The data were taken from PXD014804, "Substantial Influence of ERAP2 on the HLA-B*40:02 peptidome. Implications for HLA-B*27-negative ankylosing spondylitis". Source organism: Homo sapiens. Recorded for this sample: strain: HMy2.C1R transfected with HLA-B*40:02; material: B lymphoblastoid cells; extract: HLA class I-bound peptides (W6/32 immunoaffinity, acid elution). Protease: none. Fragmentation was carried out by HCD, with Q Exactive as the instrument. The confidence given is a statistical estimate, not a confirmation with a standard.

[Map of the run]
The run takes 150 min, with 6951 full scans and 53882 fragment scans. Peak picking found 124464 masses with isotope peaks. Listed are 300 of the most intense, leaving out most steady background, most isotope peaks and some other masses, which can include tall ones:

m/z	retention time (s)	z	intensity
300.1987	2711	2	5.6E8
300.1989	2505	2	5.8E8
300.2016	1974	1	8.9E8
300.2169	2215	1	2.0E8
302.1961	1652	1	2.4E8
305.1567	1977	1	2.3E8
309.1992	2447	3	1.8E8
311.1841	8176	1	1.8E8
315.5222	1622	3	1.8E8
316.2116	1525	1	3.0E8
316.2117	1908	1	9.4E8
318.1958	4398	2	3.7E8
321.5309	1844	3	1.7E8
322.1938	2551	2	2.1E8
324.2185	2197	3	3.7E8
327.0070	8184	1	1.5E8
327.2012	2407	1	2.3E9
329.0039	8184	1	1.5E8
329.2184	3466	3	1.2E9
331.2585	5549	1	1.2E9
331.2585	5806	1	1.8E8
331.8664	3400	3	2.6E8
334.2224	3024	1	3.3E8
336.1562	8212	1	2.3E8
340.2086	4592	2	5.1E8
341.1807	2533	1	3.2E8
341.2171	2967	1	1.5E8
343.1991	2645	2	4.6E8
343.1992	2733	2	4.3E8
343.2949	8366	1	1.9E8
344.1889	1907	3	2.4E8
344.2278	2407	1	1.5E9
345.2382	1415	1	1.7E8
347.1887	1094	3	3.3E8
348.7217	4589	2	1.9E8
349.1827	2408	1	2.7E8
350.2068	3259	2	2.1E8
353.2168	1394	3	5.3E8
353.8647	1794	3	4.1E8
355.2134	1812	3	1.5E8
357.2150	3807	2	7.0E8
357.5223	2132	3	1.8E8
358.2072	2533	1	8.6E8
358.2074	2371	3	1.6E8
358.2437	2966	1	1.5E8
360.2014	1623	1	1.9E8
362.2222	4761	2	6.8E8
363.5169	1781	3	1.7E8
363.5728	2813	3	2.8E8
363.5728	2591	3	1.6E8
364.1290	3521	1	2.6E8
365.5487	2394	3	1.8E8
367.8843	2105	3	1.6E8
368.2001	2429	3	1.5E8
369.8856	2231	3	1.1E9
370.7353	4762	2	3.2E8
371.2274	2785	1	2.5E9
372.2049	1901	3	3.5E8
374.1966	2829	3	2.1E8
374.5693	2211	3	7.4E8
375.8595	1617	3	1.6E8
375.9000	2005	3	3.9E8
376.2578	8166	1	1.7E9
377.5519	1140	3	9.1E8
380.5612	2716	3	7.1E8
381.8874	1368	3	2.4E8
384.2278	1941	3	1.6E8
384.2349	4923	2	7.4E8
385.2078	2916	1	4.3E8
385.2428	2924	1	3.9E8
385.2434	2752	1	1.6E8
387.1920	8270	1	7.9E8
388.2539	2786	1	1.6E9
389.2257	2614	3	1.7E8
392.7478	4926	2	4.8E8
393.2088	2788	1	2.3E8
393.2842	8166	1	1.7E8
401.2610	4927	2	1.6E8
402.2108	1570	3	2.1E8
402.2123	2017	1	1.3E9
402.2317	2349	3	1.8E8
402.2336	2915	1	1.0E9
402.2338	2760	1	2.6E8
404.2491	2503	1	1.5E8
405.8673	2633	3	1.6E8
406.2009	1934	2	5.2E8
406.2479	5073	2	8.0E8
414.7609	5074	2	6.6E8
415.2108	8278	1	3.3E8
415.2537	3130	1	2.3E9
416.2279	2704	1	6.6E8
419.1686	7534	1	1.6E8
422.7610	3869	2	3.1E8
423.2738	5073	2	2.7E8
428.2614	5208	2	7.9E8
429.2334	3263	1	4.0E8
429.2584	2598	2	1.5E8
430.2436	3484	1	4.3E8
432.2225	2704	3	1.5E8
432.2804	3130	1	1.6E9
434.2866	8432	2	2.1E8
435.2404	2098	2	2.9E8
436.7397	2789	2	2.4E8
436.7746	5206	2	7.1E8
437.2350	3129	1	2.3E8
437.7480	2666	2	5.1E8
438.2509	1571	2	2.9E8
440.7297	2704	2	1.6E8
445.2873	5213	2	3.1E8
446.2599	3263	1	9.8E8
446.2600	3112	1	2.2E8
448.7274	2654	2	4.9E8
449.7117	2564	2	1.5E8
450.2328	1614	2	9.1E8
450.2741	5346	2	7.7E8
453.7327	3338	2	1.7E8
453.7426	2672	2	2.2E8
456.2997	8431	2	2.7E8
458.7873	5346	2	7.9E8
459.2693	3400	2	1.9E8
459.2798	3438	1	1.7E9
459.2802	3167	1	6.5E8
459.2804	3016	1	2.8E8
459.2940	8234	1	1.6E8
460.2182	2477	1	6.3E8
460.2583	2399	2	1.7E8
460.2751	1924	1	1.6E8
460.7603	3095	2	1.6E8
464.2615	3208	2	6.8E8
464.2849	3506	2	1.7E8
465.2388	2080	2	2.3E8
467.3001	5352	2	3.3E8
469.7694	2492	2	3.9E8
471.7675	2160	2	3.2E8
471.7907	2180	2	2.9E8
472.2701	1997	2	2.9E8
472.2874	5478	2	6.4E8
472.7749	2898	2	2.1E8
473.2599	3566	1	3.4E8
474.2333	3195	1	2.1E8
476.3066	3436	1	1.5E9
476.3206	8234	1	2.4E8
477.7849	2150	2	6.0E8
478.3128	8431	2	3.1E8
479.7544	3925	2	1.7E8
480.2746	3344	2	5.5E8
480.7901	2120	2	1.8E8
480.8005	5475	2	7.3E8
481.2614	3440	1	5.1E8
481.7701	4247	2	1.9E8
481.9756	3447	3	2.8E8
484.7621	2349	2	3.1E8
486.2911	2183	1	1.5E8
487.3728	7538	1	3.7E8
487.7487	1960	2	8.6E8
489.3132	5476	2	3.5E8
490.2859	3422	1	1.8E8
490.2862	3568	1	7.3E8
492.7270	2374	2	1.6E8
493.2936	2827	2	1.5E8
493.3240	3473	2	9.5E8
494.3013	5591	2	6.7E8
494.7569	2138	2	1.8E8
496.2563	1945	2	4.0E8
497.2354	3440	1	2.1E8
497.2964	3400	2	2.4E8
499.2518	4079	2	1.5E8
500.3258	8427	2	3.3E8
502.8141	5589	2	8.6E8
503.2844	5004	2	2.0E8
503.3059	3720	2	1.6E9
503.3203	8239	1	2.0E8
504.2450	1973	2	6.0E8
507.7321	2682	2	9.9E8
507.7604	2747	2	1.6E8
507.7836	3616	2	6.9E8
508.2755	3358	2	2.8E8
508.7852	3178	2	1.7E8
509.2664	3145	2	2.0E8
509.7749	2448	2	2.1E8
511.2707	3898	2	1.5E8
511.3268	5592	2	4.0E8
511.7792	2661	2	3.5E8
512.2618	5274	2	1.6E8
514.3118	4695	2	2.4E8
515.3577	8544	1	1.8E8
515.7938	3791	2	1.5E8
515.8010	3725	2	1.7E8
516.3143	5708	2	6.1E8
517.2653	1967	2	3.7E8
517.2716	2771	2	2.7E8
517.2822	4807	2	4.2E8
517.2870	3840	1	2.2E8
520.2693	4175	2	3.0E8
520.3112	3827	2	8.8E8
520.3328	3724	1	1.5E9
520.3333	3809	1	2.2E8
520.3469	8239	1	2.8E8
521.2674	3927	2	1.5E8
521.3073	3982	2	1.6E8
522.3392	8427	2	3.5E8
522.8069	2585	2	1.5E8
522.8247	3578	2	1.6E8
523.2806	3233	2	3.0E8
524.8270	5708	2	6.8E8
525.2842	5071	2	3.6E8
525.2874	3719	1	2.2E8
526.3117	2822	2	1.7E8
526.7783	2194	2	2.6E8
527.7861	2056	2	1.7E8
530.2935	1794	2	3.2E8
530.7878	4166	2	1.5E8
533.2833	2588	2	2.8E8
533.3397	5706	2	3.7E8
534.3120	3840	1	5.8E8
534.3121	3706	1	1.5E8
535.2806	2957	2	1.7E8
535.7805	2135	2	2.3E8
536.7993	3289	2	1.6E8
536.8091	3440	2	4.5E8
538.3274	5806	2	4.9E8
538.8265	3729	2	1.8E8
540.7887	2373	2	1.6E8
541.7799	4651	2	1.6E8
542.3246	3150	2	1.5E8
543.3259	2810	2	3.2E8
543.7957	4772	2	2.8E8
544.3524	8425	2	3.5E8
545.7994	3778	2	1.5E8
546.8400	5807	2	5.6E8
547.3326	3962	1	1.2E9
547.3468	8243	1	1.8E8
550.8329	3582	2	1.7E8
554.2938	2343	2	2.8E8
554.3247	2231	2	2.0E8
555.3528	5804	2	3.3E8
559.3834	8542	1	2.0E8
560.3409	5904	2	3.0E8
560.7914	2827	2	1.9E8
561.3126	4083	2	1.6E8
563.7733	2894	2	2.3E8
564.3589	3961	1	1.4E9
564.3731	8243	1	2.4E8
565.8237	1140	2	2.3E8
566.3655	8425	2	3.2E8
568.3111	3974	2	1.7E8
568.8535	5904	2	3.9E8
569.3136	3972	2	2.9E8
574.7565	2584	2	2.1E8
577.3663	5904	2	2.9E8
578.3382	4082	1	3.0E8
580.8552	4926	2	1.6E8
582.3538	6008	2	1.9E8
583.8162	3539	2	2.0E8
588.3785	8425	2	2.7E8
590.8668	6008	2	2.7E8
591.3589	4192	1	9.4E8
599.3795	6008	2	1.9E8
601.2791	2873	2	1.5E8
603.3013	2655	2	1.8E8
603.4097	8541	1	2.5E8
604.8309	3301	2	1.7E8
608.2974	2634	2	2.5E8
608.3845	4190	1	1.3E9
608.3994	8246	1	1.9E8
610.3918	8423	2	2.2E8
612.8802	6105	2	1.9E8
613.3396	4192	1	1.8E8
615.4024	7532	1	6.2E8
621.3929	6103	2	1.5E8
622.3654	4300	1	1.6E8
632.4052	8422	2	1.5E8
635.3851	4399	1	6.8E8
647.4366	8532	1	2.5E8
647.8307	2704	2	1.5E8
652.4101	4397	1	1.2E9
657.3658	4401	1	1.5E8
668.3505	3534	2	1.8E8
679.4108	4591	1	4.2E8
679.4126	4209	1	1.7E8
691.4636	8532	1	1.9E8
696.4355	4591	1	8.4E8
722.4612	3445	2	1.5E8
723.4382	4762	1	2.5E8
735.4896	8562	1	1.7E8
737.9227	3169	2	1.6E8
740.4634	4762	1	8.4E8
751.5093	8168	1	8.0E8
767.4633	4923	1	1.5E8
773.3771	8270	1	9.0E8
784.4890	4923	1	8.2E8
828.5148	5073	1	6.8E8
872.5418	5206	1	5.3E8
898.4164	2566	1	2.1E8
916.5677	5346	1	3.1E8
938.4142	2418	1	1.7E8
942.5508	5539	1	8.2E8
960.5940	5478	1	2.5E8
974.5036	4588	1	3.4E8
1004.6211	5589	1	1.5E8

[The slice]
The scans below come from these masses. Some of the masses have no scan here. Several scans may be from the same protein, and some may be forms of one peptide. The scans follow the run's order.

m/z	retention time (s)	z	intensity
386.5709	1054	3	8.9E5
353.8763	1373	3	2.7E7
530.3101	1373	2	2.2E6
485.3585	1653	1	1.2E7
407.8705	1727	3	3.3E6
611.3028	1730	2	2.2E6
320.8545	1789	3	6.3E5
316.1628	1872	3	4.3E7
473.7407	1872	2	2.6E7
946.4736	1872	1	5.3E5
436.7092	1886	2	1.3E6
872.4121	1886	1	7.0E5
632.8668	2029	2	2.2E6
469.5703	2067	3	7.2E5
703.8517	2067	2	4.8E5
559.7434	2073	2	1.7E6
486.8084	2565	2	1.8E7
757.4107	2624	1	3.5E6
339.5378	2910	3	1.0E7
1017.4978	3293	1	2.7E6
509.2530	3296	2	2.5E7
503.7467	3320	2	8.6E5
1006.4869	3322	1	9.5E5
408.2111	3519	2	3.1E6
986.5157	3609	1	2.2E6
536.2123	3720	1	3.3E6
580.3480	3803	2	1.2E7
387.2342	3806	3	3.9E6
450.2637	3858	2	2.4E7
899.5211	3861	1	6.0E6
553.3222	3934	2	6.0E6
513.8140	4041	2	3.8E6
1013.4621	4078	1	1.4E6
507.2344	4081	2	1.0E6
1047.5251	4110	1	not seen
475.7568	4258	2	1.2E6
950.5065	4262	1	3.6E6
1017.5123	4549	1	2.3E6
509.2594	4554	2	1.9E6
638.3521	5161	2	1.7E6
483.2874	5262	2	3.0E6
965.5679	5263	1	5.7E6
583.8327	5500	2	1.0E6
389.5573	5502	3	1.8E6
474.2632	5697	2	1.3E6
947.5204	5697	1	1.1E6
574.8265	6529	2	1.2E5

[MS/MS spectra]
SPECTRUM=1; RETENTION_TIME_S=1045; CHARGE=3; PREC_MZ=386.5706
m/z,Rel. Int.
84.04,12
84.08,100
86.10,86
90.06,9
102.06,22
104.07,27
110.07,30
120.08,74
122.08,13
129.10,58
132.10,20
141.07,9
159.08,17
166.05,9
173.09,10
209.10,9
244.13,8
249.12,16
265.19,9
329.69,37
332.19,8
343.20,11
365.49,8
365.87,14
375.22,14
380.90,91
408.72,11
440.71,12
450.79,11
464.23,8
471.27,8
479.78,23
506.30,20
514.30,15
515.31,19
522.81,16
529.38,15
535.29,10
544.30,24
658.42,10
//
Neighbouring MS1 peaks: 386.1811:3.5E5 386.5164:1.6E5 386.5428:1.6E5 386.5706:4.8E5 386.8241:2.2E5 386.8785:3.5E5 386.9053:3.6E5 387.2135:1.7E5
Best match: KENKELRKL
P(correct): 98%
Fragment assignments: 84.04 immonium E-H2O, 84.08 immonium K-NH3, 86.10 immonium L/I, 102.06 immonium E, 132.10 y1, 265.19 y4(2+), 380.90 prec-NH3(3+), 450.79 y7(2+), 506.30 y8-H2O(2+), 515.31 y8(2+), 529.38 y4, 658.42 y5

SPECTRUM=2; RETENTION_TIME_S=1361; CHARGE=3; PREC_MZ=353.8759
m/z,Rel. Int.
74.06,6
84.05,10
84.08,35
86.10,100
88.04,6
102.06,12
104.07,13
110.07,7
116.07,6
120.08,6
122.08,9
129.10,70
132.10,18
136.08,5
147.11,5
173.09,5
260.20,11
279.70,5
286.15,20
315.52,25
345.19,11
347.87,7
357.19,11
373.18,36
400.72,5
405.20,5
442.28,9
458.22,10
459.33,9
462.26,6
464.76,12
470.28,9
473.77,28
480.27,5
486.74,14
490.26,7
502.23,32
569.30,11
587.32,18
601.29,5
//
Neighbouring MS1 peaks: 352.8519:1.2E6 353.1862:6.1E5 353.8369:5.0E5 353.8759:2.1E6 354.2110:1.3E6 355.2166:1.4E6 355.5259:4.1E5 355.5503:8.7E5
Best match: RETDVAKKI
P(correct): 95%
Fragment assignments: 74.06 immonium T, 84.05 immonium E-H2O, 84.08 immonium K-NH3, 86.10 immonium L/I, 88.04 immonium D, 102.06 immonium E, 132.10 y1, 260.20 y2, 279.70 y5(2+), 286.15 b2, 347.87 prec-H2O(3+), 400.72 b7(2+), 459.33 y4, 464.76 b8(2+), 502.23 b4, 601.29 b5

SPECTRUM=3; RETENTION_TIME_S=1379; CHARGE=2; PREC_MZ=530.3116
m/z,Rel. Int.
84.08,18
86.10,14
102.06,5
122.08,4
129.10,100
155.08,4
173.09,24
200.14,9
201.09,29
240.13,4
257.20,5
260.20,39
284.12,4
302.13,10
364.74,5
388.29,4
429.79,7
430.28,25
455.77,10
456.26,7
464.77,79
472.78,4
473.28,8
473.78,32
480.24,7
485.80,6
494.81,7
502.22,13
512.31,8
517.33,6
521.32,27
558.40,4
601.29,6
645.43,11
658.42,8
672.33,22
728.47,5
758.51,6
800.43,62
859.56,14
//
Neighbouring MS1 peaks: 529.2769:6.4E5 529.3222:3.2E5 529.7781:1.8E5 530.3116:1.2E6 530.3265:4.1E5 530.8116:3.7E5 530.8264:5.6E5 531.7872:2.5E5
Same neutral mass as scan 2, at another charge and at about the same time. The peaks in common include scan 2's b4, b5, b8(2+) and y2.
Best match: RETDVAKKI
P(correct): 99%
Fragment assignments: 84.08 immonium K-NH3, 86.10 immonium L/I, 102.06 immonium E, 200.14 internal-AK, 257.20 internal-KK, 260.20 y2, 388.29 y3, 464.77 b8(2+), 502.22 b4, 558.40 y5, 601.29 b5, 672.33 b6, 800.43 b7
Probably mixed in: AETLKKEKL (2+), giving 201.09 b2, 302.13 b3, 517.33 y4, 645.43 y5, 758.51 y6, 859.56 y7

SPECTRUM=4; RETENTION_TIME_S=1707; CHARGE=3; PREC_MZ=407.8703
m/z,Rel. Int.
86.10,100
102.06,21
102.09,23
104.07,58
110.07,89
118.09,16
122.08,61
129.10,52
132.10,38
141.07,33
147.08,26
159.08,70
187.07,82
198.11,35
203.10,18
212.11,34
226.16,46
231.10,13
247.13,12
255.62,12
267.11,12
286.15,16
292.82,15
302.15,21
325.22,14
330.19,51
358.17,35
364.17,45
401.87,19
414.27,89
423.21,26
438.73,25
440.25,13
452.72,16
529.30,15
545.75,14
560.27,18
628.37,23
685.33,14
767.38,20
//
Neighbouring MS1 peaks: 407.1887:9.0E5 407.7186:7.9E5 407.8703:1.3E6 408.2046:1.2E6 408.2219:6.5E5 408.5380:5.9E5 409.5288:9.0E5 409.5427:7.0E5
Best match: REHSSLGHADL
P(correct): 99%
Fragment assignments: 86.10 immonium L/I, 102.06 immonium E, 110.07 immonium H, 132.10 y1, 203.10 b3-H2O(2+), 212.11 b3(2+), 247.13 y2, 255.62 b4(2+), 286.15 b2, 401.87 prec-H2O(3+), 423.21 b3, 452.72 b8(2+), 545.75 b10(2+), 767.38 b7

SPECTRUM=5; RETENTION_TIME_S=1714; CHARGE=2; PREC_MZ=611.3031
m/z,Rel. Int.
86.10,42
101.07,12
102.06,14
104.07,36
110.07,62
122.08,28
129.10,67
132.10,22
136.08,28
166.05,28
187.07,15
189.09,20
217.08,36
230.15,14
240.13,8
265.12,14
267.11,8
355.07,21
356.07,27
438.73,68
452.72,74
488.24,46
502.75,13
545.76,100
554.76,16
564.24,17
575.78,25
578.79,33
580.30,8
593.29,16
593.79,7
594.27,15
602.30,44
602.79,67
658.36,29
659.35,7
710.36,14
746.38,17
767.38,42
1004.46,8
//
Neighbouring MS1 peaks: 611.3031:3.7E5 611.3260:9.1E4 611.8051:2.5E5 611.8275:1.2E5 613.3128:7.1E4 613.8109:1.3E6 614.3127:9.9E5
The same neutral mass as scan 4, at another charge and at about the same time. The peaks in common include that scan's b7, b8(2+), b10(2+) and y1.
Best match: REHSSLGHADL
P(correct): 99%
Fragment assignments: 86.10 immonium L/I, 102.06 immonium E, 110.07 immonium H, 132.10 y1, 187.07 internal-AD, 267.11 internal-EH, 452.72 b8(2+), 488.24 b9(2+), 545.76 b10(2+), 602.79 prec-NH3(2+), 710.36 b6, 767.38 b7

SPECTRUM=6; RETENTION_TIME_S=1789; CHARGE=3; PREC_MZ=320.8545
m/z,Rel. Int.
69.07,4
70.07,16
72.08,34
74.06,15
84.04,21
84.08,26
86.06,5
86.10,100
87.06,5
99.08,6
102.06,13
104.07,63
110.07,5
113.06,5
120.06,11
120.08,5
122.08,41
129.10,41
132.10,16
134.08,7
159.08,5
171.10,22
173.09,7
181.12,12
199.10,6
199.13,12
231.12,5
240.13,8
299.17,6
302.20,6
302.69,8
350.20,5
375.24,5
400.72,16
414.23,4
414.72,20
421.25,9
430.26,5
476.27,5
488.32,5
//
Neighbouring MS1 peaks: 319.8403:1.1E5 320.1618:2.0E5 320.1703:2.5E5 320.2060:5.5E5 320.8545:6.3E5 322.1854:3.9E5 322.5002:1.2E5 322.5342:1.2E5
Best match: TENKIRSL
P(correct): 99%
Fragment assignments: 74.06 a1, 84.04 immonium E-H2O, 84.08 immonium K-NH3, 86.10 immonium L/I, 87.06 immonium N, 102.06 immonium E, 132.10 y1, 375.24 y3, 421.25 y7-H2O(2+), 430.26 y7(2+), 488.32 y4

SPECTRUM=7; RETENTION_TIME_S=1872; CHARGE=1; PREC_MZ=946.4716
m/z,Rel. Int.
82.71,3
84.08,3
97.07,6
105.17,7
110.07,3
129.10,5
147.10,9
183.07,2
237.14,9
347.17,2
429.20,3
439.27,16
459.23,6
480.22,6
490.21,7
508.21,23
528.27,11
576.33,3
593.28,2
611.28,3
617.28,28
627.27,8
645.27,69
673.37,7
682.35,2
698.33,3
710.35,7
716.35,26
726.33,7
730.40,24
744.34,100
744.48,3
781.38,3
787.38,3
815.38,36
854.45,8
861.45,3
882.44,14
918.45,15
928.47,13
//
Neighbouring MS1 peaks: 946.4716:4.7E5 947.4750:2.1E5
Best match: SEGPHHVAL
P(correct): 99%
Fragment assignments: 110.07 immonium H, 237.14 internal-HV, 429.20 internal-GPHH, 439.27 y4, 480.22 a5, 490.21 b5-H2O, 508.21 b5, 576.33 y5, 617.28 a6, 627.27 b6-H2O, 645.27 b6, 673.37 y6, 716.35 a7, 726.33 b7-H2O, 730.40 y7, 744.34 b7, 787.38 a8, 815.38 b8, 928.47 prec-H2O

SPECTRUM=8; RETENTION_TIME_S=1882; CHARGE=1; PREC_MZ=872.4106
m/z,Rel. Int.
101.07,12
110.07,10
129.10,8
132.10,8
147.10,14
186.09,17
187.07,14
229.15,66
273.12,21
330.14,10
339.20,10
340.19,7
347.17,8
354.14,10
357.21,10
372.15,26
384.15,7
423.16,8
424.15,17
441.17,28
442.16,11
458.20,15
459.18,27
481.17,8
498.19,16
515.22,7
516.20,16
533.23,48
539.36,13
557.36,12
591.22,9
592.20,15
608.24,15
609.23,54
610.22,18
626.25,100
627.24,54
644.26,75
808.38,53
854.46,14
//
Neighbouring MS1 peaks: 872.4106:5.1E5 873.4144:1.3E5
Best match: GEGQSGQPL
P(correct): 99%
Fragment assignments: 101.07 immonium Q, 132.10 y1, 186.09 internal-GQ, 187.07 b2, 229.15 y2, 273.12 internal-GQS, 330.14 internal-GQSG, 339.20 y3-H2O, 354.14 b4-H2O, 357.21 y3, 372.15 b4, 441.17 b5-H2O, 442.16 b5-NH3, 459.18 b5, 498.19 b6-H2O, 516.20 b6, 626.25 b7-H2O, 627.24 b7-NH3, 644.26 b7

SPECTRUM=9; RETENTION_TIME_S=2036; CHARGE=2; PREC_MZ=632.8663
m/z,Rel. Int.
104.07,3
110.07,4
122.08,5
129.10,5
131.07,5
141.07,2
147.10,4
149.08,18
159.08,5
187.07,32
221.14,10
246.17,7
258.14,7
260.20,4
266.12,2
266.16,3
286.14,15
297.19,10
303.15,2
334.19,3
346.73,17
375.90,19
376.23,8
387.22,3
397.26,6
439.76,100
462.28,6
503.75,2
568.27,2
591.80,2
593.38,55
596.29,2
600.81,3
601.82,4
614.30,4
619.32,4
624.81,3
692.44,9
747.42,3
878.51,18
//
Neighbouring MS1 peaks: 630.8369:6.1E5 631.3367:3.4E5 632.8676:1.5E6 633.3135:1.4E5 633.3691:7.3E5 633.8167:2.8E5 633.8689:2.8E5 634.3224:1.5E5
Best match: no reliable match

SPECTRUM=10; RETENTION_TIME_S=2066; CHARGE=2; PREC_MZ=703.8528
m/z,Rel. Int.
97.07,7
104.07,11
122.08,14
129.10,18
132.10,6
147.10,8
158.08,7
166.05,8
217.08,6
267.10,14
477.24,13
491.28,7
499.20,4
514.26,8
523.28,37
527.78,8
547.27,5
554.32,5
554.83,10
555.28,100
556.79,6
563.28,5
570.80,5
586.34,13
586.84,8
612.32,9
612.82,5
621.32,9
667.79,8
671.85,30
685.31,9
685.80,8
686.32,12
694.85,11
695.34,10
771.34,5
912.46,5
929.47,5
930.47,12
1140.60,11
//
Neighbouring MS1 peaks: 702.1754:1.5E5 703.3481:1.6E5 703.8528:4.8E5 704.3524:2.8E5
Best match: RELDKSNSPLTM(ox)
P(correct): 90%
Fragment assignments: 166.05 y1, 267.10 y2, 477.24 y4, 514.26 b4, 570.80 b10(2+), 612.32 b11-H2O(2+), 612.82 b11-NH3(2+), 621.32 b11(2+), 671.85 prec-CH4SO(2+), 694.85 prec-H2O(2+), 695.34 prec-NH3(2+), 912.46 b8-H2O, 930.47 b8, 1140.60 b10

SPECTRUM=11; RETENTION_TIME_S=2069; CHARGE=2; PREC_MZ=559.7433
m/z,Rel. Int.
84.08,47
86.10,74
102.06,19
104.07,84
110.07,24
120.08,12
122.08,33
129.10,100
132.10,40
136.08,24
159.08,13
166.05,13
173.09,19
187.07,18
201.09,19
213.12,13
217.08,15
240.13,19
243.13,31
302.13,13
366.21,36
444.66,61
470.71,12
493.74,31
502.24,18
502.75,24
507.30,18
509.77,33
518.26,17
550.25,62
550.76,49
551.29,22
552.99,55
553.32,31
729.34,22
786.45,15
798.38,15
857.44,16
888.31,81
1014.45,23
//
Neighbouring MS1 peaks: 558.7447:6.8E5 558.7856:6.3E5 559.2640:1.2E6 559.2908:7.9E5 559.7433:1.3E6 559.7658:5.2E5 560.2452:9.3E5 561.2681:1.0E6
Best match: HEM(ox)DTSNGVL
P(correct): 60%
Also possible: something unlisted 40%
Fragment assignments: 86.10 immonium L/I, 102.06 immonium E, 110.07 immonium H, 132.10 y1, 444.66 b8(2+), 888.31 b8

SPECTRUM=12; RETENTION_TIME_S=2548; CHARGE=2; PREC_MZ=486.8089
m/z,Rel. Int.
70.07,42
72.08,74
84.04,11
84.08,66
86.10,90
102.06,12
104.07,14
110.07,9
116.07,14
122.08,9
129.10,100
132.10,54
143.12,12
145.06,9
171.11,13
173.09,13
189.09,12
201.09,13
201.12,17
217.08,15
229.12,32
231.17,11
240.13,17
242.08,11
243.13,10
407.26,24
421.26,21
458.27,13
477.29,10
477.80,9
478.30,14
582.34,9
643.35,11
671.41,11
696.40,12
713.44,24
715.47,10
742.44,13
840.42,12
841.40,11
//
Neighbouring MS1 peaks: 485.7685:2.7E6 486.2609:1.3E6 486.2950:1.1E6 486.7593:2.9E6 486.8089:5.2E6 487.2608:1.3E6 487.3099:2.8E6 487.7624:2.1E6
Best match: KETLAKAVL
P(correct): 98%
Fragment assignments: 72.08 immonium V, 84.04 immonium E-H2O, 84.08 immonium K-NH3, 86.10 immonium L/I, 102.06 immonium E, 132.10 y1, 231.17 y2, 240.13 b2-H2O, 421.26 b8(2+), 477.80 prec-H2O(2+), 478.30 prec-NH3(2+), 671.41 b6, 715.47 y7, 742.44 b7

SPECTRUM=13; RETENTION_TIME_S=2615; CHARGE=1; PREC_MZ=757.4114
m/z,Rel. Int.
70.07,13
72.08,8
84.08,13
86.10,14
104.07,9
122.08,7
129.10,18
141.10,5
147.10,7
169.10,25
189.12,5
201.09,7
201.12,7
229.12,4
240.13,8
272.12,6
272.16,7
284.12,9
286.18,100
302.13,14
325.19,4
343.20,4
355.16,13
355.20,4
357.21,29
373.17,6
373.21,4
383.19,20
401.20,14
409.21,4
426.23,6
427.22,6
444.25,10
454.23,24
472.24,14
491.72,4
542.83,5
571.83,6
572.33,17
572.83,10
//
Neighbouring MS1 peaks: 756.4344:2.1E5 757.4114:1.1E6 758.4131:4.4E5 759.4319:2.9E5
Best match: AETVAPAV
P(correct): 99%
Fragment assignments: 70.07 immonium P, 72.08 immonium V, 141.10 internal-AP-CO, 169.10 internal-AP, 189.12 y2, 201.09 b2, 201.12 internal-TV, 240.13 internal-APA, 286.18 y3, 302.13 b3, 357.21 y4, 373.21 a4, 383.19 b4-H2O, 401.20 b4, 444.25 a5, 454.23 b5-H2O, 472.24 b5

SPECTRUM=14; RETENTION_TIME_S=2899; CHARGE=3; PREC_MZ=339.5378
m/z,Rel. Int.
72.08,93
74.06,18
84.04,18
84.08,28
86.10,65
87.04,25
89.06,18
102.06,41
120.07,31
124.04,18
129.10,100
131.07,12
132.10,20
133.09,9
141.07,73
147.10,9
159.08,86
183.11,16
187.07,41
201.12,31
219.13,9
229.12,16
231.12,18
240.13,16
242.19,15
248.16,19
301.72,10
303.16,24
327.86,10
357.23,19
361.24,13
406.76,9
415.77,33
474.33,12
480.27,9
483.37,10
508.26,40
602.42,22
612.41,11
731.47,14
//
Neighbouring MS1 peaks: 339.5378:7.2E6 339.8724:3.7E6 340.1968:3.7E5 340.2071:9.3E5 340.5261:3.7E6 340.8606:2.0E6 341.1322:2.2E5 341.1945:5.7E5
Best match: GEVEKLLKT
P(correct): 99%
Fragment assignments: 72.08 immonium V, 74.06 immonium T, 84.04 immonium E-H2O, 84.08 immonium K-NH3, 86.10 immonium L/I, 102.06 y1-H2O, 120.07 y1, 159.08 a2, 187.07 b2, 201.12 internal-EV-CO, 229.12 internal-EV, 242.19 internal-KL, 248.16 y2, 301.72 y5(2+), 357.23 y6-H2O(2+), 361.24 y3, 406.76 y7-H2O(2+), 415.77 y7(2+), 474.33 y4, 483.37 internal-KLLK, 602.42 y5, 731.47 y6

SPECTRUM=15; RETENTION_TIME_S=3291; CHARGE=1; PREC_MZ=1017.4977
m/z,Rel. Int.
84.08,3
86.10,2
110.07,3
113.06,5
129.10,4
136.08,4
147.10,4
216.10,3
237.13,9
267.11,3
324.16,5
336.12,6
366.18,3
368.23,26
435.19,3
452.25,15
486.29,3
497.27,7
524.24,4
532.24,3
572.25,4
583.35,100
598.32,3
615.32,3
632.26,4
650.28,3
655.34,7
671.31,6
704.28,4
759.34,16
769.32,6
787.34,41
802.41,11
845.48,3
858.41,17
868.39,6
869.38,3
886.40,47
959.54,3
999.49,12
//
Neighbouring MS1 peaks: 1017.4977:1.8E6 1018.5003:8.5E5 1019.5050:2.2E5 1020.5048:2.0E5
Best match: SQFGTEHVL
P(correct): 99%
Fragment assignments: 86.10 immonium L/I, 110.07 immonium H, 216.10 b2, 237.13 internal-HV, 267.11 internal-EH, 366.18 internal-EHV, 368.23 y3, 497.27 y4, 598.32 y5, 650.28 b6, 655.34 y6, 759.34 a7, 769.32 b7-H2O, 787.34 b7, 802.41 y7, 858.41 a8, 868.39 b8-H2O, 869.38 b8-NH3, 886.40 b8, 999.49 prec-H2O
Probably mixed in: GDYVPPEKL (1+), giving 336.12 b3, 435.19 b4, 486.29 y4, 532.24 b5, 583.35 y5, 845.48 y7

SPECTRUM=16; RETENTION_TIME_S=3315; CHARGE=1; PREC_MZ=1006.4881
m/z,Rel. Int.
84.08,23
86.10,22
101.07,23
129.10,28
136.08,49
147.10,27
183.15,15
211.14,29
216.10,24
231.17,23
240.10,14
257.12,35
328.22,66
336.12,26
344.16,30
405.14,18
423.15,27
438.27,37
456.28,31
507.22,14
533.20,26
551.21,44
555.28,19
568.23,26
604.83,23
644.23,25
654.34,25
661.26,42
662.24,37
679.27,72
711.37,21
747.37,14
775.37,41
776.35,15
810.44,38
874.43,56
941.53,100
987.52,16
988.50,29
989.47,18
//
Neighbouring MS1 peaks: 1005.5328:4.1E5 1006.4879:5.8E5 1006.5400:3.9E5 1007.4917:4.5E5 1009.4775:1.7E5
Best match: GDYSQQPLV
P(correct): 95%
Fragment assignments: 86.10 immonium L/I, 101.07 immonium Q, 136.08 immonium Y, 183.15 internal-PL-CO, 211.14 internal-PL, 216.10 internal-SQ, 231.17 y2, 257.12 internal-QQ, 328.22 y3, 336.12 b3, 344.16 internal-SQQ, 405.14 b4-H2O, 423.15 b4, 438.27 y4-H2O, 456.28 y4, 507.22 internal-YSQQ, 533.20 b5-H2O, 551.21 b5, 654.34 y6-NH3, 661.26 b6-H2O, 662.24 b6-NH3, 679.27 b6

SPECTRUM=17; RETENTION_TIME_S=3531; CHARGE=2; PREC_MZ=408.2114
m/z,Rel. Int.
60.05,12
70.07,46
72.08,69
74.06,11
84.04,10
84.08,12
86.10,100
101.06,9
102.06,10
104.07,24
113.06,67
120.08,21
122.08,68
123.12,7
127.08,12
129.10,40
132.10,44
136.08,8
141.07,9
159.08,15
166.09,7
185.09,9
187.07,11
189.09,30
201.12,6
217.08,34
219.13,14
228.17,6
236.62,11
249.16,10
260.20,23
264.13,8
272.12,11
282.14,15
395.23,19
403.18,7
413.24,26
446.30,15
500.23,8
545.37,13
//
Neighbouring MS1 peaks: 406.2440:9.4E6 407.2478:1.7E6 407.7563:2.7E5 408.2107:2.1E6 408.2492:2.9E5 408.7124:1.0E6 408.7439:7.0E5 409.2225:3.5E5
Best match: SEVSPPSL
P(correct): 90%
Also possible: SESVPPVT 5%
More than one peptide fits the precursor and some of the fragments.
Fragment assignments, assuming the first: 60.05 a1, 70.07 immonium P, 72.08 immonium V, 84.04 immonium E-H2O, 86.10 immonium L/I, 102.06 immonium E, 132.10 y1, 185.09 internal-SP, 189.09 a2, 201.12 y2-H2O, 217.08 b2, 219.13 y2, 264.13 internal-SPP-H2O, 282.14 internal-SPP, 395.23 y4-H2O, 403.18 b4, 413.24 y4, 500.23 b5

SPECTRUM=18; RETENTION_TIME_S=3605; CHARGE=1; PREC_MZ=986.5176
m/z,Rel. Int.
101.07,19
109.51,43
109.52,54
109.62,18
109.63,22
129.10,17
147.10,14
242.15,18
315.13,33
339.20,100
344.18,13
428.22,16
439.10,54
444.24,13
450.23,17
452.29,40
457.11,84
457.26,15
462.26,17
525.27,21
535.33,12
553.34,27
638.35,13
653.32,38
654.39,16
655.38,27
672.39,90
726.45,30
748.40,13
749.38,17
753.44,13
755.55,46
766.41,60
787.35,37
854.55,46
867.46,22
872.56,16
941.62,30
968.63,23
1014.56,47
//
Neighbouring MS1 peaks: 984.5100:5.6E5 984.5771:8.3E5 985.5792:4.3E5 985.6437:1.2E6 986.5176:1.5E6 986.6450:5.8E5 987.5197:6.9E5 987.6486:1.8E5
Best match: GEQPLQLTT
P(correct): 99%
Fragment assignments: 101.07 immonium Q, 315.13 b3, 339.20 internal-QPL, 444.24 y4-H2O, 452.29 internal-PLQL, 462.26 y4, 525.27 b5, 553.34 internal-PLQLT, 653.32 b6, 654.39 y6-H2O, 672.39 y6, 748.40 b7-H2O, 749.38 b7-NH3, 766.41 b7, 867.46 b8
Probably mixed in: TELLIRKL (1+), giving 344.18 b3, 457.26 b4, 726.45 b6, 755.55 y6, 854.55 b7

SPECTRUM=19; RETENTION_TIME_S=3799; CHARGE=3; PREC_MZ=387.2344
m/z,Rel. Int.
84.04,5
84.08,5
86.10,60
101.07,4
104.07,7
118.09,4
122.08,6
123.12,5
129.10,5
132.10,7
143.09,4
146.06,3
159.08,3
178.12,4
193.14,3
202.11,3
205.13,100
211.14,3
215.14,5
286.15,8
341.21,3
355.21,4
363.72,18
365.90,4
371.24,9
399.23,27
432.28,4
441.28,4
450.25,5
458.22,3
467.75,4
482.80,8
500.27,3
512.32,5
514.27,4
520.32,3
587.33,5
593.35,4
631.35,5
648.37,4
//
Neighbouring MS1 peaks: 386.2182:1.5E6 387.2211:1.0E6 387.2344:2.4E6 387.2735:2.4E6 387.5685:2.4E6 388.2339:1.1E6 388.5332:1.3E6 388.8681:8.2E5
Best match: REIIQKLM(ox)L
P(correct): 99%
Fragment assignments: 84.04 immonium E-H2O, 84.08 immonium K-NH3, 86.10 immonium L/I, 101.07 immonium Q, 132.10 y1, 215.14 y2-CH4SO, 286.15 b2, 365.90 prec-CH4SO(3+), 371.24 a3, 399.23 b3, 432.28 b7-H2O(2+), 441.28 b7(2+), 512.32 b4, 520.32 y4, 631.35 y5-NH3, 648.37 y5

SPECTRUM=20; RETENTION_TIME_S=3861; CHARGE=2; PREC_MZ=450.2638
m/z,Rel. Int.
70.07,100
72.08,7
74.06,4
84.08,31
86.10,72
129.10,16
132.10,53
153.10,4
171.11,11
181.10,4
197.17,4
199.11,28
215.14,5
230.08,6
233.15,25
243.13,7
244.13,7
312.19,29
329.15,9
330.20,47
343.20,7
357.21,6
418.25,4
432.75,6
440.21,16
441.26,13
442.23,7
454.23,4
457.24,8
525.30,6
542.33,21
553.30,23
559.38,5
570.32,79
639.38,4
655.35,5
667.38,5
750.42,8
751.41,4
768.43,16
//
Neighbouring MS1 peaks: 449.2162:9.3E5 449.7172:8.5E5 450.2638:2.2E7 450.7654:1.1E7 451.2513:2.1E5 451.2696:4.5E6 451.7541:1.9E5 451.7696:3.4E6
Best match: KDVNIPTL
P(correct): 99%
Fragment assignments: 70.07 immonium P, 72.08 immonium V, 74.06 immonium T, 84.08 immonium K-NH3, 86.10 immonium L/I, 132.10 y1, 171.11 internal-PT-CO, 181.10 internal-PT-H2O, 199.11 internal-PT, 215.14 y2-H2O, 233.15 y2, 244.13 b2, 312.19 y3-H2O, 329.15 internal-DVN, 330.20 y3, 343.20 b3, 440.21 b4-NH3, 441.26 prec-H2O(2+), 442.23 internal-DVNI, 457.24 b4, 542.33 a5, 553.30 b5-NH3, 570.32 b5, 639.38 a6, 667.38 b6, 750.42 b7-H2O, 768.43 b7

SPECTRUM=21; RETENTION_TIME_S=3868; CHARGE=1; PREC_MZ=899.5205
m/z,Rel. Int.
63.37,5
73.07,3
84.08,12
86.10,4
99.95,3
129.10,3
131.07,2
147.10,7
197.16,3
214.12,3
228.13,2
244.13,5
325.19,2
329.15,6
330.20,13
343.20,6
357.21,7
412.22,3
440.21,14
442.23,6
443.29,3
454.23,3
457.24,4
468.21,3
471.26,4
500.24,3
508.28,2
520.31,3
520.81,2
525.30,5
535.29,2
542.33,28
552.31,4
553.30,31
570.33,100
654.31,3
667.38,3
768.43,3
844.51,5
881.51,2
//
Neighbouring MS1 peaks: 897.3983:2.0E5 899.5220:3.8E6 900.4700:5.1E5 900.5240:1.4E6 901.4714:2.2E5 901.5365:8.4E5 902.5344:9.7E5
The same neutral mass as scan 20, at another charge and at about the same time. The peaks in common include that scan's b2, b3, b4, b5, b6, b7 and y3.
Best match: KDVNIPTL
P(correct): 99%
Fragment assignments: 84.08 immonium K-NH3, 86.10 immonium L/I, 214.12 internal-VN, 228.13 internal-NI, 244.13 b2, 325.19 internal-NIP, 329.15 internal-DVN, 330.20 y3, 343.20 b3, 440.21 b4-NH3, 442.23 internal-DVNI, 443.29 y4, 457.24 b4, 542.33 a5, 552.31 b5-H2O, 553.30 b5-NH3, 570.33 b5, 667.38 b6, 768.43 b7, 881.51 prec-H2O

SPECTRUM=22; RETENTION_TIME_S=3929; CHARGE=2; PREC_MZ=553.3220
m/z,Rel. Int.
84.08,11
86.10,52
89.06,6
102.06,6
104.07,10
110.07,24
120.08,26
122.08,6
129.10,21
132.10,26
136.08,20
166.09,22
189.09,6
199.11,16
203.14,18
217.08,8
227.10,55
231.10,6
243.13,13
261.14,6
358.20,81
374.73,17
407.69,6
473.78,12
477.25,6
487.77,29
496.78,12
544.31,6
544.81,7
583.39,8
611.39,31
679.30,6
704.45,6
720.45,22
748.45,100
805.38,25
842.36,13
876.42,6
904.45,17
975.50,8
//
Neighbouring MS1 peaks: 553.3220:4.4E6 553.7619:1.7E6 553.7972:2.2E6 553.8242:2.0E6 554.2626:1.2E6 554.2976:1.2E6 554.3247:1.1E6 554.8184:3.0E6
Best match: RDILIHPEL
P(correct): 90%
Also possible: QKLLQHPEL 5%
More than one peptide fits the precursor and some of the fragments.
Fragment assignments, assuming the first: 86.10 immonium L/I, 102.06 immonium E, 110.07 immonium H, 132.10 y1, 199.11 internal-PE-CO, 227.10 internal-PE, 243.13 y2-H2O, 261.14 y2, 358.20 y3, 374.73 b6(2+), 477.25 y4-H2O, 487.77 b8(2+), 544.31 prec-H2O(2+), 544.81 prec-NH3(2+), 583.39 a5, 611.39 b5, 720.45 a6, 748.45 b6

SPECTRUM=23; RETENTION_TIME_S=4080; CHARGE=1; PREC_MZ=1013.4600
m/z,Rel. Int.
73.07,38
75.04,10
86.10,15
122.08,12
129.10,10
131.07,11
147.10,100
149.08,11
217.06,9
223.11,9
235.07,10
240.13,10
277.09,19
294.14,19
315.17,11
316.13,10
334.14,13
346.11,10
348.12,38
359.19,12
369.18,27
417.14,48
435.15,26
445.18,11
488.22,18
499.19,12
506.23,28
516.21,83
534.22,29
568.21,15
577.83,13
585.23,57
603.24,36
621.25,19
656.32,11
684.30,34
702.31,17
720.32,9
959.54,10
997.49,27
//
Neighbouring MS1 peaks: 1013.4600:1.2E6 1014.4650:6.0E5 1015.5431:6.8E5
Best match: AEM(ox)SVSVQF
P(correct): 99%
Fragment assignments: 294.14 y2, 315.17 internal-SVQ, 316.13 internal-M(ox)SV-H2O, 334.14 internal-M(ox)SV, 348.12 b3, 417.14 b4-H2O, 435.15 b4, 506.23 a5, 516.21 b5-H2O, 534.22 b5, 603.24 b6-H2O, 621.25 b6, 702.31 b7-H2O, 720.32 b7

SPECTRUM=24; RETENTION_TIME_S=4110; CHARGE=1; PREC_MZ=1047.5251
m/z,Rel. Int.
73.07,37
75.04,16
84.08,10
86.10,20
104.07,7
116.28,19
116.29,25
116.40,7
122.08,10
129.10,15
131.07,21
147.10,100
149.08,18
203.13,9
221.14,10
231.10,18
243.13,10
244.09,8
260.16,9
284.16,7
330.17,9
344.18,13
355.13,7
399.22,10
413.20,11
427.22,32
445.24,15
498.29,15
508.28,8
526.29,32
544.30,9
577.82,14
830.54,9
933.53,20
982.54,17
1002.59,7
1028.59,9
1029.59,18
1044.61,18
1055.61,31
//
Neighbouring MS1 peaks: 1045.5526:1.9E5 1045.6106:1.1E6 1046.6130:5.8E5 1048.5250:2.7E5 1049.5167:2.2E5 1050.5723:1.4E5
Best match: TEITVEDQL
P(correct): 99%
Fragment assignments: 86.10 immonium L/I, 231.10 b2, 260.16 y2, 330.17 internal-TVE, 344.18 b3, 427.22 b4-H2O, 445.24 b4, 526.29 b5-H2O, 544.30 b5

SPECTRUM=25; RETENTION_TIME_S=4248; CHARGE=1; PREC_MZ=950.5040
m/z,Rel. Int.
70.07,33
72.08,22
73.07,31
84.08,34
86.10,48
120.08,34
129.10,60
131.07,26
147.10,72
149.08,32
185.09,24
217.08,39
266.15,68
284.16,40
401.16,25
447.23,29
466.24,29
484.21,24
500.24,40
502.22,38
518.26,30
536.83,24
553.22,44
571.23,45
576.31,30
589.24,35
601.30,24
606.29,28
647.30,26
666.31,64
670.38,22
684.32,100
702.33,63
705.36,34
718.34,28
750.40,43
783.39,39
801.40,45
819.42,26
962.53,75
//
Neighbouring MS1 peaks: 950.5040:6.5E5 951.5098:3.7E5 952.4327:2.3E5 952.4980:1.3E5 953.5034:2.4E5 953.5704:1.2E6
Best match: SETTTSLVL
P(correct): 90%
Fragment assignments: 72.08 immonium V, 86.10 immonium L/I, 217.08 b2, 401.16 b4-H2O, 502.22 b5-H2O, 589.24 b6-H2O, 702.33 b7-H2O, 801.40 b8-H2O, 819.42 b8

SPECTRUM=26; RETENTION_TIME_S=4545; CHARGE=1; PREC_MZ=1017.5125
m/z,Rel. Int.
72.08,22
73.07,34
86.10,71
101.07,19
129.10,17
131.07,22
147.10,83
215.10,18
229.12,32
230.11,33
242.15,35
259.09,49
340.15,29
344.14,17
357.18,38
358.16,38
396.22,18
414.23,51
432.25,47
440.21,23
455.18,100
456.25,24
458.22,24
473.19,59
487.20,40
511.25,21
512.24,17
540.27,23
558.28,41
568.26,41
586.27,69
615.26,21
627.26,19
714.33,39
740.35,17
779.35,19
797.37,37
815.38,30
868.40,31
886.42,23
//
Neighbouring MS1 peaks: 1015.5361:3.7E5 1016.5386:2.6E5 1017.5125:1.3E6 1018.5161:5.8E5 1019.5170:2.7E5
Best match: EEVDLQTAL
P(correct): 99%
Fragment assignments: 72.08 immonium V, 86.10 immonium L/I, 101.07 immonium Q, 215.10 internal-VD, 229.12 internal-EV, 230.11 internal-QT, 242.15 internal-LQ, 259.09 b2, 344.14 internal-EVD, 357.18 internal-DLQ, 358.16 b3, 414.23 y4-H2O, 432.25 y4, 455.18 b4-H2O, 456.25 internal-VDLQ, 458.22 internal-DLQT, 473.19 b4, 558.28 a5, 568.26 b5-H2O, 586.27 b5, 714.33 b6, 797.37 b7-H2O, 815.38 b7, 868.40 b8-H2O, 886.42 b8

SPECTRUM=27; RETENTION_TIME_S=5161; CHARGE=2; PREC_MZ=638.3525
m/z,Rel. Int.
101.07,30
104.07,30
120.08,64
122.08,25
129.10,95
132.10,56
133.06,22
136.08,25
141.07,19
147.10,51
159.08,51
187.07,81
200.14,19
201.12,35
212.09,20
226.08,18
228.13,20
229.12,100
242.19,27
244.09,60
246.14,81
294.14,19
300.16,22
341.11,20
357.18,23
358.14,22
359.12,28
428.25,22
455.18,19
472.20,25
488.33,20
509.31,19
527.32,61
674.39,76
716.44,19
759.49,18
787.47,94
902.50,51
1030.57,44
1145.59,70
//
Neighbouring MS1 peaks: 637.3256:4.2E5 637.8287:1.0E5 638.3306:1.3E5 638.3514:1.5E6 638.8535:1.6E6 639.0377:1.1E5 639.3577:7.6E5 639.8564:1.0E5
Best match: GELKVFIDQNL
P(correct): 99%
Fragment assignments: 101.07 immonium Q, 120.08 immonium F, 132.10 y1, 159.08 a2, 187.07 b2, 228.13 y2-H2O, 229.12 y2-NH3, 242.19 internal-LK, 244.09 internal-DQ, 246.14 y2, 300.16 b3, 357.18 y3-NH3, 358.14 internal-DQN, 428.25 b4, 472.20 y4-NH3, 509.31 b5-H2O, 527.32 b5, 674.39 b6, 787.47 b7, 902.50 b8, 1030.57 b9

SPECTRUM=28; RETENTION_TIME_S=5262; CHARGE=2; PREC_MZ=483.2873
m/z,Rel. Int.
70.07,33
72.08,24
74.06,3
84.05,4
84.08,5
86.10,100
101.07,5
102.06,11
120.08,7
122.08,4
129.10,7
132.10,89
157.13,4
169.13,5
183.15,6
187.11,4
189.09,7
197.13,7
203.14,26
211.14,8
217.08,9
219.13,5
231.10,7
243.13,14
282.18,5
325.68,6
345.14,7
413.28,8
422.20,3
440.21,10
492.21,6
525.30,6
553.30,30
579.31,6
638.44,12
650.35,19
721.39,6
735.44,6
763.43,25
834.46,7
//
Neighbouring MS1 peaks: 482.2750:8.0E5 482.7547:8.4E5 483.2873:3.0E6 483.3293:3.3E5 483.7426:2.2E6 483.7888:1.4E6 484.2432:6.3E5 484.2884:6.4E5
Best match: (pyro)-QEKAIPLAL
P(correct): 98%
Fragment assignments: 70.07 immonium P, 84.05 a1, 84.08 immonium K-NH3, 86.10 immonium L/I, 101.07 immonium Q, 102.06 immonium E, 132.10 y1, 183.15 internal-IP-CO, 203.14 y2, 211.14 internal-IP, 282.18 internal-AIP, 325.68 b6(2+), 413.28 y4, 422.20 b4-H2O, 440.21 b4, 525.30 a5, 553.30 b5, 650.35 b6, 735.44 a7, 763.43 b7

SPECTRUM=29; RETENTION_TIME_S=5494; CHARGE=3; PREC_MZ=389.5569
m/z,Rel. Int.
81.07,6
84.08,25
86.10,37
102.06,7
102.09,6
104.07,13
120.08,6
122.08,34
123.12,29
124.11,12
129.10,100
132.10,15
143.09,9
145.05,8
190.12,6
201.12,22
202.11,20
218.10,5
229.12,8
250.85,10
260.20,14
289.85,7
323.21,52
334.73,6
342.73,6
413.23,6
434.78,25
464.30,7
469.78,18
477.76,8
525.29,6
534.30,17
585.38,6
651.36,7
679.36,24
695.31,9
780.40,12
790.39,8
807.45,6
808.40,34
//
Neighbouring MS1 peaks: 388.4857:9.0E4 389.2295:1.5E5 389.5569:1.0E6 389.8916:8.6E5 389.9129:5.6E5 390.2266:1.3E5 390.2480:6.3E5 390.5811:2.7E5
Best match: VEFRDFLKI
P(correct): 99%
Fragment assignments: 84.08 immonium K-NH3, 86.10 immonium L/I, 102.06 immonium E, 120.08 immonium F, 132.10 y1, 201.12 a2, 229.12 b2, 260.20 y2, 469.78 y7(2+), 525.29 y8-H2O(2+), 534.30 y8(2+)

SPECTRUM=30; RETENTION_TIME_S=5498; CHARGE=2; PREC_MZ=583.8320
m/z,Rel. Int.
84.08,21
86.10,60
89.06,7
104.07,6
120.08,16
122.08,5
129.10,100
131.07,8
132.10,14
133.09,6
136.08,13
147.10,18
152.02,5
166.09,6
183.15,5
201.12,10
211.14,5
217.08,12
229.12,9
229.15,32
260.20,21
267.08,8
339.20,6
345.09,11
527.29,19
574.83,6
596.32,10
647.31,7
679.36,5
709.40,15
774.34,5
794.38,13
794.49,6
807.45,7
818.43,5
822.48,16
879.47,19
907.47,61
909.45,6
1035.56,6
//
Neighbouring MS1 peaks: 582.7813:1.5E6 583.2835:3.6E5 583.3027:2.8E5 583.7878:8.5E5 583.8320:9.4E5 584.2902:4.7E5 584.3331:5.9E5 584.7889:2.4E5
Same neutral mass as scan 29, at another charge and at about the same time. Recurring here: that scan's b2, y1 and y2.
Best match: VEFRDFLKI
P(correct): 99%
Fragment assignments: 84.08 immonium K-NH3, 86.10 immonium L/I, 120.08 immonium F, 132.10 y1, 201.12 a2, 229.12 b2, 260.20 y2, 574.83 prec-H2O(2+), 647.31 b5, 794.38 b6, 879.47 a7, 907.47 b7, 1035.56 b8

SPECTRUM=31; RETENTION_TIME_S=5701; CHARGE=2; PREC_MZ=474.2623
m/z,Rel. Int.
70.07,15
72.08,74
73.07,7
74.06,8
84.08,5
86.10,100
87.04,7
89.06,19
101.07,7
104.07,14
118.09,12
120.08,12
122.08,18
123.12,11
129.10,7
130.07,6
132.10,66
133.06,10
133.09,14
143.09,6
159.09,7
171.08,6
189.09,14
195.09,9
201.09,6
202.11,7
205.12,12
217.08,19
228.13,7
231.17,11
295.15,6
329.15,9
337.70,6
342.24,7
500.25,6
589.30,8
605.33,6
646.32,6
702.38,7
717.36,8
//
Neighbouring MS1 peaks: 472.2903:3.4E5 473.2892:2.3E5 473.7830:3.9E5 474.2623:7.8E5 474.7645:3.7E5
Best match: AEQFLGAVL
P(correct): 90%
Fragment assignments: 72.08 immonium V, 86.10 immonium L/I, 101.07 immonium Q, 120.08 immonium F, 132.10 y1, 201.09 b2, 228.13 internal-GAV, 231.17 y2, 329.15 b3, 589.30 b5, 646.32 b6, 717.36 b7

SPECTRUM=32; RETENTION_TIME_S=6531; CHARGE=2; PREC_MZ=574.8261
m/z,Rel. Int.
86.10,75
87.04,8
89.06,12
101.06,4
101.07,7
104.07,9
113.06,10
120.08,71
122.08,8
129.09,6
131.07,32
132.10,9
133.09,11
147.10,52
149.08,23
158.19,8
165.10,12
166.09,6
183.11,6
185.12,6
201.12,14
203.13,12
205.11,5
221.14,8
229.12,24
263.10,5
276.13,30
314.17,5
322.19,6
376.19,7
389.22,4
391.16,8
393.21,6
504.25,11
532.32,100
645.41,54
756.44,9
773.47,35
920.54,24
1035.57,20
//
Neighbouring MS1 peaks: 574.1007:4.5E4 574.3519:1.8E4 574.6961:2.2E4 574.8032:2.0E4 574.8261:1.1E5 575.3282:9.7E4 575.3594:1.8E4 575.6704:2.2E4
Best match: LDFQLPLRF
P(correct): 50%
Also possible: LDFQLPIRF 50%
Mass alone cannot separate the I and L versions.
Fragment assignments, assuming the first: 86.10 immonium L/I, 101.07 immonium Q, 120.08 immonium F, 166.09 y1, 201.12 a2, 229.12 b2, 263.10 internal-DF, 276.13 internal-FQ, 322.19 y2, 376.19 b3, 389.22 internal-FQL, 391.16 internal-DFQ, 504.25 b4, 532.32 y4, 645.41 y5, 756.44 y6-NH3, 773.47 y6, 920.54 y7, 1035.57 y8

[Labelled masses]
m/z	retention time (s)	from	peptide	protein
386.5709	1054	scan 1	KENKELRKL	OPA1
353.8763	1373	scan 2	RETDVAKKI	POLR3A
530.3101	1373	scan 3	RETDVAKKI	POLR3A
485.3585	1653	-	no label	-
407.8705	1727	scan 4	REHSSLGHADL	AIP
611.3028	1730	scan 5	REHSSLGHADL	AIP
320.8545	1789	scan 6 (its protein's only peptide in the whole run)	TENKIRSL	KLHL23 (rests on one peptide)
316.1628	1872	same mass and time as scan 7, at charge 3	SEGPHHVAL	OPA1
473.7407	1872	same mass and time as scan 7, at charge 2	SEGPHHVAL	OPA1
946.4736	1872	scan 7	SEGPHHVAL	OPA1
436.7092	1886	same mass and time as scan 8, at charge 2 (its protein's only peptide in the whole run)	GEGQSGQPL	TRIM8 (rests on one peptide)
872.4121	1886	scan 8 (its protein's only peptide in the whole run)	GEGQSGQPL	TRIM8 (rests on one peptide)
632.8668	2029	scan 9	no label	-
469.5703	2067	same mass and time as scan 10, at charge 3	RELDKSNSPLTM(ox)	POLR3A
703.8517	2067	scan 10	RELDKSNSPLTM(ox)	POLR3A
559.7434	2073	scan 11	HEM(ox)DTSNGVL (uncertain)	CORO1C, if the peptide is right
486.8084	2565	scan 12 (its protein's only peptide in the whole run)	KETLAKAVL	CPNE2 (rests on one peptide)
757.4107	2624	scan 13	AETVAPAV	ESYT1
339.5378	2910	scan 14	GEVEKLLKT	AP1G1
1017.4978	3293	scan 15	SQFGTEHVL	ESYT1
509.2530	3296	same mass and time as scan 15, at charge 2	SQFGTEHVL	ESYT1
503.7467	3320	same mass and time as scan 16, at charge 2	GDYSQQPLV	AP1G1
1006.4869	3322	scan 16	GDYSQQPLV	AP1G1
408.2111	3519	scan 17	SEVSPPSL	STK10
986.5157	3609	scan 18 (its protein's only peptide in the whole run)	GEQPLQLTT	CBX4 (rests on one peptide)
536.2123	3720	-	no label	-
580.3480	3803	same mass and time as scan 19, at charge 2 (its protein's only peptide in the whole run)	REIIQKLM(ox)L	PLS3 (rests on one peptide)
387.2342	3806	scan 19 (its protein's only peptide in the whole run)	REIIQKLM(ox)L	PLS3 (rests on one peptide)
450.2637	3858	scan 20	KDVNIPTL	DLGAP5
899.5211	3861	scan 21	KDVNIPTL	DLGAP5
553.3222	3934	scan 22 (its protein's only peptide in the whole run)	RDILIHPEL	ELF3 (rests on one peptide)
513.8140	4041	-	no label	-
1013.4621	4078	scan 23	AEM(ox)SVSVQF	KDM2B
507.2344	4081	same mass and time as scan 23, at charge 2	AEM(ox)SVSVQF	KDM2B
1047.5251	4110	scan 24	TEITVEDQL	VDAC1
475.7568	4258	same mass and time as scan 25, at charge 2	SETTTSLVL	SSBP1
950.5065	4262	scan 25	SETTTSLVL	SSBP1
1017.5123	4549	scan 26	EEVDLQTAL	DDX46
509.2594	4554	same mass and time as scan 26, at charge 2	EEVDLQTAL	DDX46
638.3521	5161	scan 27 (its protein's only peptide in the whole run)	GELKVFIDQNL	TFDP1 (rests on one peptide)
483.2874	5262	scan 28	(pyro)-QEKAIPLAL	DDX56
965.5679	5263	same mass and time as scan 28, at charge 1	(pyro)-QEKAIPLAL	DDX56
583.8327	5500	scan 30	VEFRDFLKI	STK10
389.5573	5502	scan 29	VEFRDFLKI	STK10
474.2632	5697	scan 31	AEQFLGAVL	TARS2
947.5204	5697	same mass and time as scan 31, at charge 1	AEQFLGAVL	TARS2
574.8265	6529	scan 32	LDFQLPLRF (I or L uncertain)	TARS2 (or a close relative)

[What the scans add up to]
- Scans 1 and 7: 2 peptides of Dynamin-like GTPase OPA1, mitochondrial (OPA1, O60313). These scans cover residues 238-246 and 332-340 of its 960 residues.
- Scans 2, 3 and 10: 2 peptides of DNA-directed RNA polymerase III subunit RPC1 (POLR3A, O14802). These scans cover residues 7-15 and 769-780 of its 1390 residues.
- Scans 13 and 15: 2 peptides of Extended synaptotagmin-1 (ESYT1, Q9BSJ8). These scans cover residues 162-169 and 641-649 of its 1104 residues.
- Scans 14 and 16: 2 peptides of AP-1 complex subunit gamma-1 (AP1G1, O43747). These scans cover residues 140-148 and 465-473 of its 822 residues.
- Scans 17, 29 and 30: 2 peptides of Serine/threonine-protein kinase 10 (STK10, O94804). These scans cover residues 265-273 and 345-352 of its 968 residues.
- Scans 31 and 32: 2 peptides of Threonine--tRNA ligase, mitochondrial (TARS2, Q9BW92). These scans cover residues 143-151 and 559-567 of its 718 residues. 1 of the peptides could also come from a close relative.